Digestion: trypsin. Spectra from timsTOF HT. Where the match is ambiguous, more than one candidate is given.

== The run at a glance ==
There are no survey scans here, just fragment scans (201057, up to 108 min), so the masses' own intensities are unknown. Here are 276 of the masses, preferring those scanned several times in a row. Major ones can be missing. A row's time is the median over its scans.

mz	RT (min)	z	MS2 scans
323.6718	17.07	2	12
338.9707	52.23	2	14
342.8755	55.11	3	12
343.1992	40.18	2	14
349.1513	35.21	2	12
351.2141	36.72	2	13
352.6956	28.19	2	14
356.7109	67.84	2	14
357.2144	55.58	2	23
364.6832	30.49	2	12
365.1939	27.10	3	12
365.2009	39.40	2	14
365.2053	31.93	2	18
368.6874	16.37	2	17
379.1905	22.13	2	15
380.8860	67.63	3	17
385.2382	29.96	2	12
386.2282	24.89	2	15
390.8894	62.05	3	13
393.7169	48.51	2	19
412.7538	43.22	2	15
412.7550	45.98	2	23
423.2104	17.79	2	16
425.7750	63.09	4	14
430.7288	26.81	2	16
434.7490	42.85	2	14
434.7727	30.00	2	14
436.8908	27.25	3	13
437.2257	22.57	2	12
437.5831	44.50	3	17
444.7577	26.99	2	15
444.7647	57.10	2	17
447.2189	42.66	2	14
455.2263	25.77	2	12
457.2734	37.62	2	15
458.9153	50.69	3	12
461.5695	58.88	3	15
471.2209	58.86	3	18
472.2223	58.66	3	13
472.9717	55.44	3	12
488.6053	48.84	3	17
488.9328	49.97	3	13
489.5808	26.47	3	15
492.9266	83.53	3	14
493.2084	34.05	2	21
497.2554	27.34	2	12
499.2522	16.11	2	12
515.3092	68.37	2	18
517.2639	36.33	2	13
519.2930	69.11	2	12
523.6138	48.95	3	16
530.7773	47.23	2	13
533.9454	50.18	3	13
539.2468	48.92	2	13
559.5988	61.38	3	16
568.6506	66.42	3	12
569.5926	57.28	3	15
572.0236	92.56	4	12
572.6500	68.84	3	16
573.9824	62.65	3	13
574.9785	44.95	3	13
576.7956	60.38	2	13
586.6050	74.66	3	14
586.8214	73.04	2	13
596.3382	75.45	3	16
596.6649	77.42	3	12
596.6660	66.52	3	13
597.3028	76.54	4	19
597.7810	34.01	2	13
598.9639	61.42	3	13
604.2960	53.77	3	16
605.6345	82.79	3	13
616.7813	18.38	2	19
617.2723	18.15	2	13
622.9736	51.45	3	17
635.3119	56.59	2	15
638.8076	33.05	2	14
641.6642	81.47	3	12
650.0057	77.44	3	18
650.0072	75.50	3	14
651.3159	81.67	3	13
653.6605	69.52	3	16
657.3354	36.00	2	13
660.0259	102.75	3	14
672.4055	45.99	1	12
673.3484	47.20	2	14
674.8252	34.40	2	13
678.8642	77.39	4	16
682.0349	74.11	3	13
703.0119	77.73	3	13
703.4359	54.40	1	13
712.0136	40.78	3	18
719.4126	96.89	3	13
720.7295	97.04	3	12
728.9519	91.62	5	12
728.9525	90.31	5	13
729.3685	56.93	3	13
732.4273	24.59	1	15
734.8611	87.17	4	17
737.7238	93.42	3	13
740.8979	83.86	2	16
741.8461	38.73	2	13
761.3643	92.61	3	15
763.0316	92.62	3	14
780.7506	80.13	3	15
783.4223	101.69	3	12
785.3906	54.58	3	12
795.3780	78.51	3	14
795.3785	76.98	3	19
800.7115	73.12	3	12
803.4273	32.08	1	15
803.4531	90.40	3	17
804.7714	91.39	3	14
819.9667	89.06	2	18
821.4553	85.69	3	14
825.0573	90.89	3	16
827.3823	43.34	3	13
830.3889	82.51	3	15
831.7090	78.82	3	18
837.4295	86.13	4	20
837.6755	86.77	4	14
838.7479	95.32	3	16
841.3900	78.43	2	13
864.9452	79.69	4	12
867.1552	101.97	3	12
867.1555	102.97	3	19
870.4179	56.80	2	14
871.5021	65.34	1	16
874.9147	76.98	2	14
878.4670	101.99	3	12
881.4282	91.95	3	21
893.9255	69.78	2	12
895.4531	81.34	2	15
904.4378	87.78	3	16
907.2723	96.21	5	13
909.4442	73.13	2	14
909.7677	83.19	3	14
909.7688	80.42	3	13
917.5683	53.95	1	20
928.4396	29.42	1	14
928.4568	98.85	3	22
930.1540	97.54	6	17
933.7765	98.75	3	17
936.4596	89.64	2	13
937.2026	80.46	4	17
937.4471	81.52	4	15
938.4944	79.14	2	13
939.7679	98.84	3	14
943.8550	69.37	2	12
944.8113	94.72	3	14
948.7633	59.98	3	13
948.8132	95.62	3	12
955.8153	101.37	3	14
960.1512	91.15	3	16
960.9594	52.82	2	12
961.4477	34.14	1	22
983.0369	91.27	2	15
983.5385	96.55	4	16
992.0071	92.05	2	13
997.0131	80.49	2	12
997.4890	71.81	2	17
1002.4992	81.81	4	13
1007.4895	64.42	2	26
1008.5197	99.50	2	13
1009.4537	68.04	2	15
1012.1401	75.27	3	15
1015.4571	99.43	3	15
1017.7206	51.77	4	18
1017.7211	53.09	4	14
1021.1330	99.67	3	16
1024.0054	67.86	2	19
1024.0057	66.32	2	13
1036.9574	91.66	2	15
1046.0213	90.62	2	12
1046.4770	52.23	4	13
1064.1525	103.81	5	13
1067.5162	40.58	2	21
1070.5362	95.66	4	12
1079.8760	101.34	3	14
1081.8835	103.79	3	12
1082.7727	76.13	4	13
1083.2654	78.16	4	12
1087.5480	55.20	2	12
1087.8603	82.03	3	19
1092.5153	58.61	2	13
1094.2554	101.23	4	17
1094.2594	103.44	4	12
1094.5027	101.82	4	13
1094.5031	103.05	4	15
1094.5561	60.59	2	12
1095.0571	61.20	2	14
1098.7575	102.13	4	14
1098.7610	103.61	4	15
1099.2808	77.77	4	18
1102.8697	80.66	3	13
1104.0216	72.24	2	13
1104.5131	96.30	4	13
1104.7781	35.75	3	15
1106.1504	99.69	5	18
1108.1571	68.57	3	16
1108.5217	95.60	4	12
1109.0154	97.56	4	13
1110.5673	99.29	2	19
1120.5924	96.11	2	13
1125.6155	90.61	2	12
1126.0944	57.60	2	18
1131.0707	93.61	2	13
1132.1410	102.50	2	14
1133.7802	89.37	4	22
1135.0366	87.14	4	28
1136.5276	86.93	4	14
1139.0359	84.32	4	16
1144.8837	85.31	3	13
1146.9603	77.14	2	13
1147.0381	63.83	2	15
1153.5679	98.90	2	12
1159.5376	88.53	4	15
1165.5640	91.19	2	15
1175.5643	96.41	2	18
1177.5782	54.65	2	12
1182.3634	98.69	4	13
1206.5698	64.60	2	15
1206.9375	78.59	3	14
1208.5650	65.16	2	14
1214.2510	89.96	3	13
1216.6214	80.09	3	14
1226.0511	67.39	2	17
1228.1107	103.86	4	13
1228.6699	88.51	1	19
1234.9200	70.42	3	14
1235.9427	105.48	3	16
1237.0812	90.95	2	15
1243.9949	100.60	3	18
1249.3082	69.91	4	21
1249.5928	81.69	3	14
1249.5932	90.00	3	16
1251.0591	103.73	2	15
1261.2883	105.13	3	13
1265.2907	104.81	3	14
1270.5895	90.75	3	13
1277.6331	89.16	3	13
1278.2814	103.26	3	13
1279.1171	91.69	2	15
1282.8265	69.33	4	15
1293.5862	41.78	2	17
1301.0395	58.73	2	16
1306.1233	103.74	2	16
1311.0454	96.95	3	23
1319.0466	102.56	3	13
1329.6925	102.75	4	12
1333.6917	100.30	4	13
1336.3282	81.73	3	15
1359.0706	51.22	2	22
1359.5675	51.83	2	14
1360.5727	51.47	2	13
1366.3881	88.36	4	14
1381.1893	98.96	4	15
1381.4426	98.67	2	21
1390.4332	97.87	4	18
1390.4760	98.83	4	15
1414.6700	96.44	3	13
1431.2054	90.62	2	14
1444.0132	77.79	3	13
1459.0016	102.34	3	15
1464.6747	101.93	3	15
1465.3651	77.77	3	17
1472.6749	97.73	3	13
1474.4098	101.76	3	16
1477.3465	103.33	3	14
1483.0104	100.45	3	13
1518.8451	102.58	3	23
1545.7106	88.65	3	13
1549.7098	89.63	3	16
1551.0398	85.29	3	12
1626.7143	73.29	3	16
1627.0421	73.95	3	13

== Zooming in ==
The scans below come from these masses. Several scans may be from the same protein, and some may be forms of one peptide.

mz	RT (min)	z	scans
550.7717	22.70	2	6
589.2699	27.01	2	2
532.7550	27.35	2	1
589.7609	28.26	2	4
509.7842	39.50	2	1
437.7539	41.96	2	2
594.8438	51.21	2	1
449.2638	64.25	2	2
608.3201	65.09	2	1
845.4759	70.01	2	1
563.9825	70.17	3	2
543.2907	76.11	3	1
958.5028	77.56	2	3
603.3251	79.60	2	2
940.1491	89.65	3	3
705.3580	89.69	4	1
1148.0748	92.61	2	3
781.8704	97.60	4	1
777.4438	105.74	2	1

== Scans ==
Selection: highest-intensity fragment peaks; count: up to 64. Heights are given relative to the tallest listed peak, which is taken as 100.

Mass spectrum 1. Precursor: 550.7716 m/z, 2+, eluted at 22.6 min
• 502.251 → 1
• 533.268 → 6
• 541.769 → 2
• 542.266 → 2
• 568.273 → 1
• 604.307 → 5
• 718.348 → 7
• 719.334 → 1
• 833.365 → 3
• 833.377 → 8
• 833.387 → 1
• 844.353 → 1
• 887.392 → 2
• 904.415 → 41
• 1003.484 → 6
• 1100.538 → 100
Suggested sequence: PVADNATAEGR - high, 99%
Assigned peaks:
502.251 y10^2
533.268 y5
541.769 prec-H2O^2
542.266 prec-H2O^2 M+1
568.273 b6
604.307 y6
718.348 y7
833.377 y8
887.392 y9-NH3
904.415 y9
1003.484 y10
1100.538 prec

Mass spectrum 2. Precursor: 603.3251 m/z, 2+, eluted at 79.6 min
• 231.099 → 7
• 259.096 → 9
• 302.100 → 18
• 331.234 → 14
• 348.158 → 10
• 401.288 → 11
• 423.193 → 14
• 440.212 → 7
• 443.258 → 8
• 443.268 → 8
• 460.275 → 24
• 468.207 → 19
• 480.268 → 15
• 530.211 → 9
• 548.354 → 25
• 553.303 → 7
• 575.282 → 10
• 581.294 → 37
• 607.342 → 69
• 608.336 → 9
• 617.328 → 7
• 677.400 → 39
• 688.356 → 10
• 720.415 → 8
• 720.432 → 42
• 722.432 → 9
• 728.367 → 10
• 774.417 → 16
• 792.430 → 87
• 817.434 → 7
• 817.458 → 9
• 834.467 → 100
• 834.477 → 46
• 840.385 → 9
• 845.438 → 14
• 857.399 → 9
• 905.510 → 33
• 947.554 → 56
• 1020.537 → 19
Suggested sequence: EELNLFEAIK - high, 99%
Assigned peaks:
231.099 a2
259.096 b2
331.234 y3
348.158 int(FEA)
443.258 y4-NH3
460.275 y4
468.207 b4-H2O
581.294 b5-H2O
607.342 y5
720.432 y6
728.367 b6-H2O
817.434 y7-NH3
834.477 y7
857.399 b7-H2O
947.554 y8

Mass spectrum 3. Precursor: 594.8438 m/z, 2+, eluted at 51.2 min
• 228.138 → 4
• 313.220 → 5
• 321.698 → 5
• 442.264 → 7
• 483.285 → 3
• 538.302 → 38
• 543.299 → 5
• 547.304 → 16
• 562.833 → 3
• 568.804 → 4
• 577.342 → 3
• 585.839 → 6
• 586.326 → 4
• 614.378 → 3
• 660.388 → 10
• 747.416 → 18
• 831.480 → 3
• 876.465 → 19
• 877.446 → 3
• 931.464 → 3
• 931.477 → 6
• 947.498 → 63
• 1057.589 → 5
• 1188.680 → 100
Suggested sequence: LKAESLLMQR - high, 99%
Assigned peaks:
313.220 b3
321.698 b6^2
442.264 b4
538.302 y9^2
547.304 y4
585.839 prec-H2O^2
586.326 prec-NH3^2
660.388 y5
747.416 y6
876.465 y7
947.498 y8
1057.589 y9-H2O
1188.680 prec

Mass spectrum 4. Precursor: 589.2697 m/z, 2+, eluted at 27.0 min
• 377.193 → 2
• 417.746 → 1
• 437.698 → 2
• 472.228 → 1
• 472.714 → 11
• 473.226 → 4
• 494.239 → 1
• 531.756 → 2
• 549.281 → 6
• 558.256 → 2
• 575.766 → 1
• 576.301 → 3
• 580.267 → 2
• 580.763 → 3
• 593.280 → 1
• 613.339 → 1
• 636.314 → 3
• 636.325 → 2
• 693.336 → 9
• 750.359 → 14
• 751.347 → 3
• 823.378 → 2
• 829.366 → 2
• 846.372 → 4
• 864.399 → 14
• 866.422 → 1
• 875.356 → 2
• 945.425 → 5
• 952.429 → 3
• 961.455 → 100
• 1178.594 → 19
Suggested sequence: DTPNGGSATAMR - high, 99%
Assigned peaks:
377.193 y3
472.228 y10-H2O^2
472.714 y10-NH3^2
531.756 y11^2
549.281 y5
580.267 prec-H2O^2
636.314 y6
693.336 y7
750.359 y8
864.399 y9
961.455 y10

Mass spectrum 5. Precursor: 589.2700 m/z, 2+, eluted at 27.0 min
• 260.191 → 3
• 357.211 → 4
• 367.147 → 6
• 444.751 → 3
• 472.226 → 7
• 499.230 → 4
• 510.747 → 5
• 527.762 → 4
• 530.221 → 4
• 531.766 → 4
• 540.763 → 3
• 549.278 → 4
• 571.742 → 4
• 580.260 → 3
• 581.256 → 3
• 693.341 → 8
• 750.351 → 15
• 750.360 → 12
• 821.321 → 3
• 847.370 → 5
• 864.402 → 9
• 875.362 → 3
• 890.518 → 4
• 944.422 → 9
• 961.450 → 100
Same precursor as scan 4 and at about the same time. The peaks in common include scan 4's y5, y7, y8, y9 and y10.
Suggested sequence: DTPNGGSATAMR - fairly high, 90%
Assigned peaks:
472.226 y10-H2O^2
549.278 y5
580.260 prec-H2O^2
693.341 y7
750.360 y8
847.370 y9-NH3
864.402 y9
944.422 y10-NH3
961.450 y10

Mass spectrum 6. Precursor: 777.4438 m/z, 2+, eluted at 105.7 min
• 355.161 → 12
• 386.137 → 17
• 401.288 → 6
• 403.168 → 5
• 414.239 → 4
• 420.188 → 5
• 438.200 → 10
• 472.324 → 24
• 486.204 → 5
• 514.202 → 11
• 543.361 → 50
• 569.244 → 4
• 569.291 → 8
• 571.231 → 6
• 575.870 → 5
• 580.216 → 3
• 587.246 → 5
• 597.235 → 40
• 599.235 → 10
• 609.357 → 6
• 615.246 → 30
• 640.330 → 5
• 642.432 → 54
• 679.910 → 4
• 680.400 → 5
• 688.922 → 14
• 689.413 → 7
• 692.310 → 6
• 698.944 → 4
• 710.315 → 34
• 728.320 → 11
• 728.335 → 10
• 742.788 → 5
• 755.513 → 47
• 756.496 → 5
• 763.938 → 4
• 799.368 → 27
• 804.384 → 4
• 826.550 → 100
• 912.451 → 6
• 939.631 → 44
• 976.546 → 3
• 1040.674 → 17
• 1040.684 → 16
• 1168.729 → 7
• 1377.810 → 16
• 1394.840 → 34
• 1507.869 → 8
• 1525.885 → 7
Suggested sequence: [+42.0106]-MPEQSLALVAALLR - high, 99%
Assigned peaks:
355.161 int(PEQ)
401.288 y3
472.324 y4
543.361 y5
587.246 a5
597.235 b5-H2O
615.246 b5
642.432 y6
710.315 b6-H2O
728.335 b6
755.513 y7
799.368 b7
826.550 y8
912.451 b8
939.631 y9

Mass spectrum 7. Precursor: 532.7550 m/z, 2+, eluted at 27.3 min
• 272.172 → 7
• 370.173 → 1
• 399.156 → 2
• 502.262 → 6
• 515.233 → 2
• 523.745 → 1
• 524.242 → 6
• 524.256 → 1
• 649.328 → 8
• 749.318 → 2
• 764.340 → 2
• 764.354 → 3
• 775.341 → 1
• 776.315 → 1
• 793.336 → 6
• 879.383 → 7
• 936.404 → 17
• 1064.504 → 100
Suggested sequence: KGDDFTEPR - high, 99%
Assigned peaks:
272.172 y2
502.262 y4
523.745 prec-H2O^2
524.242 prec-NH3^2
649.328 y5
764.354 y6
776.315 b7-NH3
793.336 b7
879.383 y7
936.404 y8
1064.504 prec

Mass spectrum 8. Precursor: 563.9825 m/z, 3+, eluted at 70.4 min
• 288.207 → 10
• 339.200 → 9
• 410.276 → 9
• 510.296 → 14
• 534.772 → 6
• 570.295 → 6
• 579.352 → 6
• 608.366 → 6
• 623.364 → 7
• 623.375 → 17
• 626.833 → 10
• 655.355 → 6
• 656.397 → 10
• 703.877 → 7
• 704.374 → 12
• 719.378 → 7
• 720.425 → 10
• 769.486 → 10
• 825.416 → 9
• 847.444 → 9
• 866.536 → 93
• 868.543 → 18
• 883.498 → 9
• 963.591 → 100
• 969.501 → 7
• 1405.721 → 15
Suggested sequence: VAIPGLAVSGHGDIDLR - fairly high, 90%
Assigned peaks:
288.207 y2
534.772 y10^2
570.295 y11^2
626.833 y12^2
655.355 y13^2
703.877 y14^2
704.374 y14^2 M+1
825.416 y7

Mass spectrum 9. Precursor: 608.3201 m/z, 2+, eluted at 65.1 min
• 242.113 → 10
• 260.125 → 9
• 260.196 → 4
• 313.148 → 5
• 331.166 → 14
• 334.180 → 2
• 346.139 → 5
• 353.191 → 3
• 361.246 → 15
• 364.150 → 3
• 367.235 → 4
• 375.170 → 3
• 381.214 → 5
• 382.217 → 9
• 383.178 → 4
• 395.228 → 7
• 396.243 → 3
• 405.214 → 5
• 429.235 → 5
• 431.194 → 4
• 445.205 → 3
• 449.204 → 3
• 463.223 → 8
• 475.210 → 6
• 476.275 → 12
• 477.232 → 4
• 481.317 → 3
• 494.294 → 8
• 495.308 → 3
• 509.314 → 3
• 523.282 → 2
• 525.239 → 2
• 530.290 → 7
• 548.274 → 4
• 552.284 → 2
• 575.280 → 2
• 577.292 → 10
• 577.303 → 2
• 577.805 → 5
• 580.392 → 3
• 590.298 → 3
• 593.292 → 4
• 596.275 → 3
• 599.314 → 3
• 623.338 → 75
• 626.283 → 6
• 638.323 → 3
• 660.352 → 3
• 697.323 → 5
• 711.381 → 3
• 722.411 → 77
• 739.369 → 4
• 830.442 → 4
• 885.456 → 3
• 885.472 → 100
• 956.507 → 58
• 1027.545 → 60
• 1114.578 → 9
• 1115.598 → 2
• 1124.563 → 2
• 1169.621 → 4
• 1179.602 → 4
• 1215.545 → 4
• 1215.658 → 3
Suggested sequence: TSAAYVFDTLK - high, 99%
Assigned peaks:
242.113 b3-H2O
260.125 b3
260.196 y2
313.148 b4-H2O
331.166 b4
346.139 int(FDT-H2O)
353.191 y6-NH3^2
361.246 y3
364.150 int(FDT)
405.214 int(AAYV)
476.275 y4
477.232 int(FDTL)
525.239 int(YVFD)
575.280 b6-H2O
593.292 b6
599.314 prec-H2O^2
623.338 y5
722.411 y6
885.472 y7
956.507 y8
1027.545 y9
1114.578 y10

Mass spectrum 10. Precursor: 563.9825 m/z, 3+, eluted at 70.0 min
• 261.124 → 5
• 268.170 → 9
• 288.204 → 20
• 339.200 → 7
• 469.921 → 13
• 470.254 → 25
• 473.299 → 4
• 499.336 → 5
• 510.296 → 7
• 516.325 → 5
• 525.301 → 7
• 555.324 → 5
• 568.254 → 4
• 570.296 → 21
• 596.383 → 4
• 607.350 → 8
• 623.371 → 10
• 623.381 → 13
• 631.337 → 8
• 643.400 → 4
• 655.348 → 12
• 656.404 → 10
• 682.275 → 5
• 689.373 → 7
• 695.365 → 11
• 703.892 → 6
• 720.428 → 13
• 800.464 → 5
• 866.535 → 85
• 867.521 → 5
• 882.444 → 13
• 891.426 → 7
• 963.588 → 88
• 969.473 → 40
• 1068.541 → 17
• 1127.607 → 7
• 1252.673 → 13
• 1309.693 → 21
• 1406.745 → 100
The same precursor as scan 8 and at about the same time. The peaks in common include that scan's y2, y11^2 and y13^2.
Suggested sequence: VAIPGLAVSGHGDIDLR - high, 99%
Assigned peaks:
288.204 y2
570.296 y11^2
631.337 y5
655.348 y13^2
695.365 y14-NH3^2
882.444 y8
969.473 y9
1068.541 y10
1252.673 y12
1309.693 y13
1406.745 y14

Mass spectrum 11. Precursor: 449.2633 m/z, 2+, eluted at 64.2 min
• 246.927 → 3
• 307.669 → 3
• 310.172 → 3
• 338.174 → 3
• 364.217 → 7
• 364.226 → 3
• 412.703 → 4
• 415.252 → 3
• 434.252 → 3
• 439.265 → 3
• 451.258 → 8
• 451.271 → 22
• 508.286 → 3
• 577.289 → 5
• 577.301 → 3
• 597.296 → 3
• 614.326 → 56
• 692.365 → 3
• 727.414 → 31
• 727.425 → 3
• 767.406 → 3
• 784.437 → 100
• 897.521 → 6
Suggested sequence: LGLYLYR - low, 50% or IGLYLYR - low, 50%
Leucine and isoleucine cannot be told apart here.
Assigned peaks for the leading candidate:
307.669 y4^2
364.217 y5^2
451.271 y3
597.296 y4-NH3
614.326 y4
727.414 y5
767.406 y6-NH3
784.437 y6
897.521 prec

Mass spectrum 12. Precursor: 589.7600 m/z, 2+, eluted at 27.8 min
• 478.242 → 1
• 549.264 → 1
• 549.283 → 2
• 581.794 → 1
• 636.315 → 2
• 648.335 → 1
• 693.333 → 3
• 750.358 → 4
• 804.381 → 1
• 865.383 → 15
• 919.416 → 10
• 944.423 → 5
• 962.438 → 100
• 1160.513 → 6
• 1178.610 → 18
Compared with scan 5, the neutral mass is about 0.98 Da heavier. Recurring here: scan 5's y5, y7 and y8. Moved by the same mass: that scan's y9 to 865.383, y10 to 962.438.
Suggested sequence: DTPN[+0.9840]GGSATAMR - high, 99%
Assigned peaks:
478.242 y4
549.283 y5
636.315 y6
693.333 y7
750.358 y8
865.383 y9
944.423 y10-H2O
962.438 y10

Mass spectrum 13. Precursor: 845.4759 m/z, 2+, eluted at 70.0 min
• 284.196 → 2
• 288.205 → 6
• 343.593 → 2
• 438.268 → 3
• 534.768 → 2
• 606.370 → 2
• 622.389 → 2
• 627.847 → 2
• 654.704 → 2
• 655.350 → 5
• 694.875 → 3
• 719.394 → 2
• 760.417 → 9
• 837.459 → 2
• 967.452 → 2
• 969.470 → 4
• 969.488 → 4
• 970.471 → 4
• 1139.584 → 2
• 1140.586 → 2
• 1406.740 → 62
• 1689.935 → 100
Same neutral mass as scan 8, in a different charge state and at about the same time. Recurring here: scan 8's y2, y10^2 and y13^2.
Suggested sequence: VAIPGLAVSGHGDIDLR - high, 99%
Assigned peaks:
284.196 b3
288.205 y2
438.268 b5
534.768 y10^2
622.389 b7
655.350 y13^2
694.875 y14-H2O^2
760.417 y15^2
969.470 y9
970.471 y9 M+1
1139.584 y11
1140.586 y11 M+1
1406.740 y14
1689.935 prec

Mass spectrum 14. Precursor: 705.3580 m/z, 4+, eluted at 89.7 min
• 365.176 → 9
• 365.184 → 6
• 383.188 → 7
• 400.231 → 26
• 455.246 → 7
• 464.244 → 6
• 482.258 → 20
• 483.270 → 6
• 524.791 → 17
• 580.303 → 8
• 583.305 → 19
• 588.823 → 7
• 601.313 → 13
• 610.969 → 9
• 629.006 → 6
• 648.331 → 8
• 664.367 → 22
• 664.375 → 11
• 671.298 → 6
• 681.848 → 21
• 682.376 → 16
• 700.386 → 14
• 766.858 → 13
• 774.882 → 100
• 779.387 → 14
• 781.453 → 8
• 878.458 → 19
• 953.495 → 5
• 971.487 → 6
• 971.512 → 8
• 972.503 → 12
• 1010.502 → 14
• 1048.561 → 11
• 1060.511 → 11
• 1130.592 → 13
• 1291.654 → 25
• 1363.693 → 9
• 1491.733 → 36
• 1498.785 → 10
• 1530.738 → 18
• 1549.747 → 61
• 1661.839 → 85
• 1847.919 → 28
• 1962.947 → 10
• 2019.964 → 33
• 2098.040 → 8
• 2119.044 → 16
Suggested sequence: ELGTVTVVGDWLGEADQAVVQNHPGAR - high, 99%
Assigned peaks:
383.188 b4-H2O
400.231 y4
482.258 b5-H2O
524.791 y10^2
580.303 y11-NH3^2
583.305 b6-H2O
588.823 y11^2
601.313 b6
681.848 y13^2
682.376 b7-H2O
700.386 b7
774.882 y15^2
779.387 y7
781.453 b8-H2O
878.458 y8
953.495 b10-H2O
971.512 b10
1010.502 y19^2
1048.561 y10
1291.654 y12
1491.733 y14
1530.738 y15-H2O
1661.839 y16
1847.919 y17
1962.947 y18
2019.964 y19
2119.044 y20

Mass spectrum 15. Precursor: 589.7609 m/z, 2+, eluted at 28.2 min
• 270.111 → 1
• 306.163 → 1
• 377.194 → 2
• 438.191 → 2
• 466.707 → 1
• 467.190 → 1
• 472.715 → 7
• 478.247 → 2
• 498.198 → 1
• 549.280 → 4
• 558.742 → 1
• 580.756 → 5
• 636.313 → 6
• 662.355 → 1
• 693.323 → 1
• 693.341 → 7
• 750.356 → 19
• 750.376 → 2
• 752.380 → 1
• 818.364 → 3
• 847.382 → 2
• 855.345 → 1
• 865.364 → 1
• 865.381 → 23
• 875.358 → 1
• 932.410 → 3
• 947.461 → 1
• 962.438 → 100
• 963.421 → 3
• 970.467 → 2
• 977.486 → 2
The same precursor as scan 12 and at about the same time. Shared peaks include scan 12's y4, y5, y6, y7, y8, y9 and y10.
Suggested sequence: DTPN[+0.9840]GGSATAMR - high, 99%
Assigned peaks:
270.111 int(PN[+0.9840]G)
306.163 y2
377.194 y3
472.715 y10-H2O^2
478.247 y4
549.280 y5
580.756 prec-H2O^2
636.313 y6
693.341 y7
750.356 y8
847.382 y9-H2O
855.345 b10-H2O
865.381 y9
962.438 y10

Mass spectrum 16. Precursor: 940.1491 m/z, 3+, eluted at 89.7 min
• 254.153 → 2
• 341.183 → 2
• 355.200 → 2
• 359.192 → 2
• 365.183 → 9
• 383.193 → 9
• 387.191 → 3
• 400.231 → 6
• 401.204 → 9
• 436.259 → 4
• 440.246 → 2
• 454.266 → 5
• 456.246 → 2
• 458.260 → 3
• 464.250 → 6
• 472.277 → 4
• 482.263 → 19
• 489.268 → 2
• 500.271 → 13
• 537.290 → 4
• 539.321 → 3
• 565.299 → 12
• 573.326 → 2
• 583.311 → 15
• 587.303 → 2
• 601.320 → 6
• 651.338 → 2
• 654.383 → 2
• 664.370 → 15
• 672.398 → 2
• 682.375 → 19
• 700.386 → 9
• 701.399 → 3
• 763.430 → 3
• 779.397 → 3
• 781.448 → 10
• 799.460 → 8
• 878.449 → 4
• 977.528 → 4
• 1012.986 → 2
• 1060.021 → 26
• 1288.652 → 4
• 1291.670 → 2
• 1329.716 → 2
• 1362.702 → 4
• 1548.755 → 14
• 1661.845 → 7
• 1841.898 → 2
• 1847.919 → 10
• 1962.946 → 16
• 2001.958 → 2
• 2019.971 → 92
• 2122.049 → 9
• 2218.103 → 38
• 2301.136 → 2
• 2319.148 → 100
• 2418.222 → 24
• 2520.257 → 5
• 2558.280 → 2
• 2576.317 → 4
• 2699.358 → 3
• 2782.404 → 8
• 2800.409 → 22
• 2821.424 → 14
The same neutral mass as scan 14, at another charge and at about the same time. The peaks in common include that scan's b6, b7, y4, y7, y16, y17, y18 and y19.
Suggested sequence: ELGTVTVVGDWLGEADQAVVQNHPGAR - high, 99%
Assigned peaks:
359.192 int(GTVT)
383.193 b4-H2O
400.231 y4
401.204 b4
472.277 a5
482.263 b5-H2O
489.268 y9^2
500.271 b5
537.290 y5
573.326 a6
583.311 b6-H2O
601.320 b6
651.338 y6
672.398 a7
682.375 b7-H2O
700.386 b7
779.397 y7
781.448 b8-H2O
799.460 b8
977.528 y9
1060.021 y20^2
1288.652 y25^2
1362.702 y13
1548.755 y15
1661.845 y16
1841.898 b18
1847.919 y17
1962.946 y18
2001.958 y19-H2O
2019.971 y19
2218.103 y21
2301.136 y22-H2O
2319.148 y22
2418.222 y23
2558.280 y25-H2O
2576.317 y25

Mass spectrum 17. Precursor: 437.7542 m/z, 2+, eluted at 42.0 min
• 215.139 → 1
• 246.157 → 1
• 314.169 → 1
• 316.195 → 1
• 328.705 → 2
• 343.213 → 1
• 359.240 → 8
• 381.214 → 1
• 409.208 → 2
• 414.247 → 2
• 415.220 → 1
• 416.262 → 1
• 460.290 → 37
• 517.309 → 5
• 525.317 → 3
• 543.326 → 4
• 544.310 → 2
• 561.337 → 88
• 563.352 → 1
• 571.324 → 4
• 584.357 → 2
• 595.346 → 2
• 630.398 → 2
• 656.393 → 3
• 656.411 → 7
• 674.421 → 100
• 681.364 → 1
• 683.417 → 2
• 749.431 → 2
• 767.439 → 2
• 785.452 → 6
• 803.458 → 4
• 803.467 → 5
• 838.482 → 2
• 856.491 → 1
Suggested sequence: AELTTLAR - high, 99%
Assigned peaks:
215.139 int(LT)
246.157 y2
314.169 b3
328.705 y6-H2O^2
359.240 y3
415.220 b4
460.290 y4
543.326 y5-H2O
544.310 y5-NH3
561.337 y5
656.411 y6-H2O
674.421 y6
785.452 y7-H2O
803.458 y7

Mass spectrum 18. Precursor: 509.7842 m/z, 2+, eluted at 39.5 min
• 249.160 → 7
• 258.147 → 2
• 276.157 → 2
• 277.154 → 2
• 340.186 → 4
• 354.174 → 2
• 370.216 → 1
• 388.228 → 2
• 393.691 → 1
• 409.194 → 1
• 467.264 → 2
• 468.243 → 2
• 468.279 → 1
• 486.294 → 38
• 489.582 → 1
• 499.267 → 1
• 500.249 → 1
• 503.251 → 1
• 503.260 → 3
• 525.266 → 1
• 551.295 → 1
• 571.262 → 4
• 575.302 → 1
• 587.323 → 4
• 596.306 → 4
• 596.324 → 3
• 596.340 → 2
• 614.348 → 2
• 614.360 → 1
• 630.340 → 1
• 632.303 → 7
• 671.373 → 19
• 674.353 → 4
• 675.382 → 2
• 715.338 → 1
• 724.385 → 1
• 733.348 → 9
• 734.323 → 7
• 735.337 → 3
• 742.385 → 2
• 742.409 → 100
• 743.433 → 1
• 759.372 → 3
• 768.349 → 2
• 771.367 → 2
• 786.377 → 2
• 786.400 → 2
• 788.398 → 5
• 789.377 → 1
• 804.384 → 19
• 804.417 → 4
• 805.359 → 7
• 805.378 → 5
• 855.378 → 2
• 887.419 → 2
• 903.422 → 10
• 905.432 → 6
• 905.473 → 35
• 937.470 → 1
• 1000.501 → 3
Suggested sequence: IYAGQPLEK - high, 99%
Assigned peaks:
249.160 a2
258.147 y2-H2O
276.157 y2
277.154 b2
340.186 int(PLE)
468.243 int(QPLE)
468.279 y4-H2O
486.294 y4
596.340 y5-H2O
614.348 y5
671.373 y6
742.409 y7
905.473 y8
Likely interfering peptide: LTATEDAAAR, 2+, precursor 509.76. Ions: y4 388.228, y5 503.260, y6 632.303, y7 733.348, y8 804.384, y9 905.432

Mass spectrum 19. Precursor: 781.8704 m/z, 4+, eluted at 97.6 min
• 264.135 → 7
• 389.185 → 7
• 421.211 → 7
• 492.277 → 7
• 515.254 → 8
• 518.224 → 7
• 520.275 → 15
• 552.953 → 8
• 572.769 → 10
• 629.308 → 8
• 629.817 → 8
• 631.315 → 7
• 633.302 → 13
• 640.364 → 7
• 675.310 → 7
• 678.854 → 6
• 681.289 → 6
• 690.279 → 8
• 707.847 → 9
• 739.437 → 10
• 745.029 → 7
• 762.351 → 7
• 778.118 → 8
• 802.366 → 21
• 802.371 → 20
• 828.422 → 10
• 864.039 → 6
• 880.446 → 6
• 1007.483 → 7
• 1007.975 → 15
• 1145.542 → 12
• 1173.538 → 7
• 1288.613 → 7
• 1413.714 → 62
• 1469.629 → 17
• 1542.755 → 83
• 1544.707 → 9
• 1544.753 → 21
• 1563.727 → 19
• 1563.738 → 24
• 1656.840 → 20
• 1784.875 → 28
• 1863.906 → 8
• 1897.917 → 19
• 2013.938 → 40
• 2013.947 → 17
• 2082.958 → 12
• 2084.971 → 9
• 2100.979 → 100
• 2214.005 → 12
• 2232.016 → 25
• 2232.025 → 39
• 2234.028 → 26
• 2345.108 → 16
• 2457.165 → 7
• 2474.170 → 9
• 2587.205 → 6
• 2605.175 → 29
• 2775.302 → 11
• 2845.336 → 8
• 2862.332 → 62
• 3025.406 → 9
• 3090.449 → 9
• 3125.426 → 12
Suggested sequence: VYSGLMELMSDNEIEGVLGHEMGHVALGH - high, 99%
Assigned peaks:
389.185 b4-H2O
421.211 int(YSGL)
520.275 b5
572.769 y11^2
629.308 y12^2
633.302 b6-H2O
678.854 y13^2
762.351 b7-H2O
828.422 y16^2
1007.483 y19^2
1413.714 y14
1469.629 b13
1542.755 y15
1784.875 y17
2013.947 y19
2082.958 y20-H2O
2100.979 y20
2214.005 y21-H2O
2232.016 y21
2345.108 y22
2457.165 y23-NH3
2474.170 y23
2587.205 y24-H2O
2605.175 y24
2775.302 y26
2845.336 y27-NH3
2862.332 y27
3025.406 y28

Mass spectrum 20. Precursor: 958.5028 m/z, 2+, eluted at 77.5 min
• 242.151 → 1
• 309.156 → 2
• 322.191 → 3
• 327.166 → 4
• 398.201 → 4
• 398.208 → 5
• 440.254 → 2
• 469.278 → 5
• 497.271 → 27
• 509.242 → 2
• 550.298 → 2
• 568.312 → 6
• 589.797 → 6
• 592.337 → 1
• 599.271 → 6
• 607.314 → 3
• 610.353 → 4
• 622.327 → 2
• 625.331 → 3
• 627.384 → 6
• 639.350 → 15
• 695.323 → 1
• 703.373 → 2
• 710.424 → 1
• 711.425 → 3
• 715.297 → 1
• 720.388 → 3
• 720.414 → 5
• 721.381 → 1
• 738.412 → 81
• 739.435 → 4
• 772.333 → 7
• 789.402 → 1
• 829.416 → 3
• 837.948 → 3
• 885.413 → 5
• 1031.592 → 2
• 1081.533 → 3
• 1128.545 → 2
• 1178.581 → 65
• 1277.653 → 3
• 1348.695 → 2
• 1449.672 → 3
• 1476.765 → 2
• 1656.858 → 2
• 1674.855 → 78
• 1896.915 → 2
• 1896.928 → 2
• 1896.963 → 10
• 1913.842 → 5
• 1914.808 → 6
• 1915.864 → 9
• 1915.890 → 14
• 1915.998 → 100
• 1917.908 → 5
Suggested sequence: LQPTQAVPPVIGDYDFR - high, 99%
Assigned peaks:
242.151 b2
309.156 int(QPT-H2O)
322.191 y2
327.166 int(QPT)
398.208 int(PTQA)
440.254 b4
497.271 int(PTQAV)
550.298 b5-H2O
568.312 b5
589.797 y10^2
622.327 b6-NH3
639.350 b6
710.424 a7
715.297 y5
720.414 b7-H2O
721.381 b7-NH3
738.412 b7
772.333 y6
789.402 y14^2
829.416 y15-NH3^2
885.413 y7
1031.592 b10
1081.533 y9
1178.581 y10
1277.653 y11
1348.695 y12
1476.765 y13
1656.858 y15-H2O
1674.855 y15
1915.998 prec

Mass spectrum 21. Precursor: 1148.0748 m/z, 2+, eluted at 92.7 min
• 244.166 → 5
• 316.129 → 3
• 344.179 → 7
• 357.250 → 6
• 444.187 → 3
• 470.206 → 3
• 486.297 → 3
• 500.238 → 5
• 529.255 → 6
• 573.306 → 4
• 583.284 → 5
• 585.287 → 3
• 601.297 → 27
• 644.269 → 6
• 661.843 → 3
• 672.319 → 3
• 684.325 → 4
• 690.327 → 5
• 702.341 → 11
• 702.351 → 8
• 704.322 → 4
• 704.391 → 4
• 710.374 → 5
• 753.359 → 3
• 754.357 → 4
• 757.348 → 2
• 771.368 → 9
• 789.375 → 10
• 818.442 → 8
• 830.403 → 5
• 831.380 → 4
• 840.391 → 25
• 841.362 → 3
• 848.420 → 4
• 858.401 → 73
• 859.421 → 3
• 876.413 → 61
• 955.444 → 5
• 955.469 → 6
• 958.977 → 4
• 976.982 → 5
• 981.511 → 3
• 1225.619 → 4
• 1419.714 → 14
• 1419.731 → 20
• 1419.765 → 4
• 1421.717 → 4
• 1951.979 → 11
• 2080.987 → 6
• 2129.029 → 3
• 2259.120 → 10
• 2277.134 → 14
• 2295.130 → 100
Suggested sequence: TLEWATSSPPPFYNFAELPK - high, 99%
Assigned peaks:
244.166 y2
316.129 int(EW)
344.179 b3
357.250 y3
486.297 y4
573.306 a5
583.284 b5-H2O
601.297 b5
661.843 y11^2
684.325 b6-H2O
702.341 b6
704.391 y6
710.374 y12^2
771.368 b7-H2O
789.375 b7
818.442 y7
848.420 a8
858.401 b8-H2O
876.413 b8
955.444 b9-H2O
981.511 y8
1225.619 y10
1419.731 y12
1951.979 y17
2080.987 y18
2295.130 prec

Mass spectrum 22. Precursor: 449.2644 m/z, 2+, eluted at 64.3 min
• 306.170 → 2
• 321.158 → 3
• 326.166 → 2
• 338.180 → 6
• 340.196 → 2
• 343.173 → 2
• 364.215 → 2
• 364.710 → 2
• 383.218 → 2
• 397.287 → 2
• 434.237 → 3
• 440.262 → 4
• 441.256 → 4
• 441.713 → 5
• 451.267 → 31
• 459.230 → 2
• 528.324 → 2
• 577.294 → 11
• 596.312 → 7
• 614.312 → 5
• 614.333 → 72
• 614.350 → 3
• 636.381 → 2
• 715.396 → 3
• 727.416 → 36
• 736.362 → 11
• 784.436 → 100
Suggested sequence: LGLYLYR - low, 50% or IGLYLYR - low, 50%
Leucine and isoleucine cannot be told apart here.
Assigned peaks for the leading candidate:
321.158 y2-NH3
338.180 y2
364.215 y5^2
434.237 y3-NH3
440.262 prec-H2O^2
451.267 y3
614.333 y4
727.416 y5
784.436 y6

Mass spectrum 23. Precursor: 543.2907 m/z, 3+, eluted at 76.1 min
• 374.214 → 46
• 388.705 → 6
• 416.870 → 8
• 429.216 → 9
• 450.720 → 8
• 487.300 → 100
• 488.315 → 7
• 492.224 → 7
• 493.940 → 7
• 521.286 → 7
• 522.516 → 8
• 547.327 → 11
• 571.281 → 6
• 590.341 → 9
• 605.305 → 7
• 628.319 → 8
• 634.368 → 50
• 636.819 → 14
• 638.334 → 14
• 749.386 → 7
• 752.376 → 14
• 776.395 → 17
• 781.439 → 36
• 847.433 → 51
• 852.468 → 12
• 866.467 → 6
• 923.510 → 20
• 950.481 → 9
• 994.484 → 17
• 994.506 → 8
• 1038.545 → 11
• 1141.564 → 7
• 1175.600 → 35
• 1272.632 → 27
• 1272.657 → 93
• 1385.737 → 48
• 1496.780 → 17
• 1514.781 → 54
Suggested sequence: IELPHDAAFFIAQR - high, 99%
Assigned peaks:
374.214 y3
388.705 b7^2
487.300 y4
492.224 int(PHDAA)
571.281 b10^2
628.319 y11-NH3^2
634.368 y5
636.819 y11^2
749.386 y13-NH3^2
776.395 b7
781.439 y6
847.433 b8
852.468 y7
923.510 y8
994.506 b9
1038.545 y9
1141.564 b10
1175.600 y10
1272.657 y11
1385.737 y12
1496.780 y13-H2O
1514.781 y13

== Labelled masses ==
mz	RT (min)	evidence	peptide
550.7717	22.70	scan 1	PVADNATAEGR
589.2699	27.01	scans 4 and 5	DTPNGGSATAMR
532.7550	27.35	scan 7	KGDDFTEPR
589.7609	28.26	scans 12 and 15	DTPN[+0.9840]GGSATAMR
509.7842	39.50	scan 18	IYAGQPLEK
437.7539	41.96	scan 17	AELTTLAR
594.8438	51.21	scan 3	LKAESLLMQR
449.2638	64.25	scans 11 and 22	LGLYLYR (I or L uncertain)
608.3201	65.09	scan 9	TSAAYVFDTLK
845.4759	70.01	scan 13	VAIPGLAVSGHGDIDLR
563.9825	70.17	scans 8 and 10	VAIPGLAVSGHGDIDLR
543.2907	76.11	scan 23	IELPHDAAFFIAQR
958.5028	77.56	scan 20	LQPTQAVPPVIGDYDFR
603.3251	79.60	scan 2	EELNLFEAIK
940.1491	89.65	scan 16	ELGTVTVVGDWLGEADQAVVQNHPGAR
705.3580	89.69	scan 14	ELGTVTVVGDWLGEADQAVVQNHPGAR
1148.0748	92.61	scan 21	TLEWATSSPPPFYNFAELPK
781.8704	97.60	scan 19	VYSGLMELMSDNEIEGVLGHEMGHVALGH
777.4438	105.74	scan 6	[+42.0106]-MPEQSLALVAALLR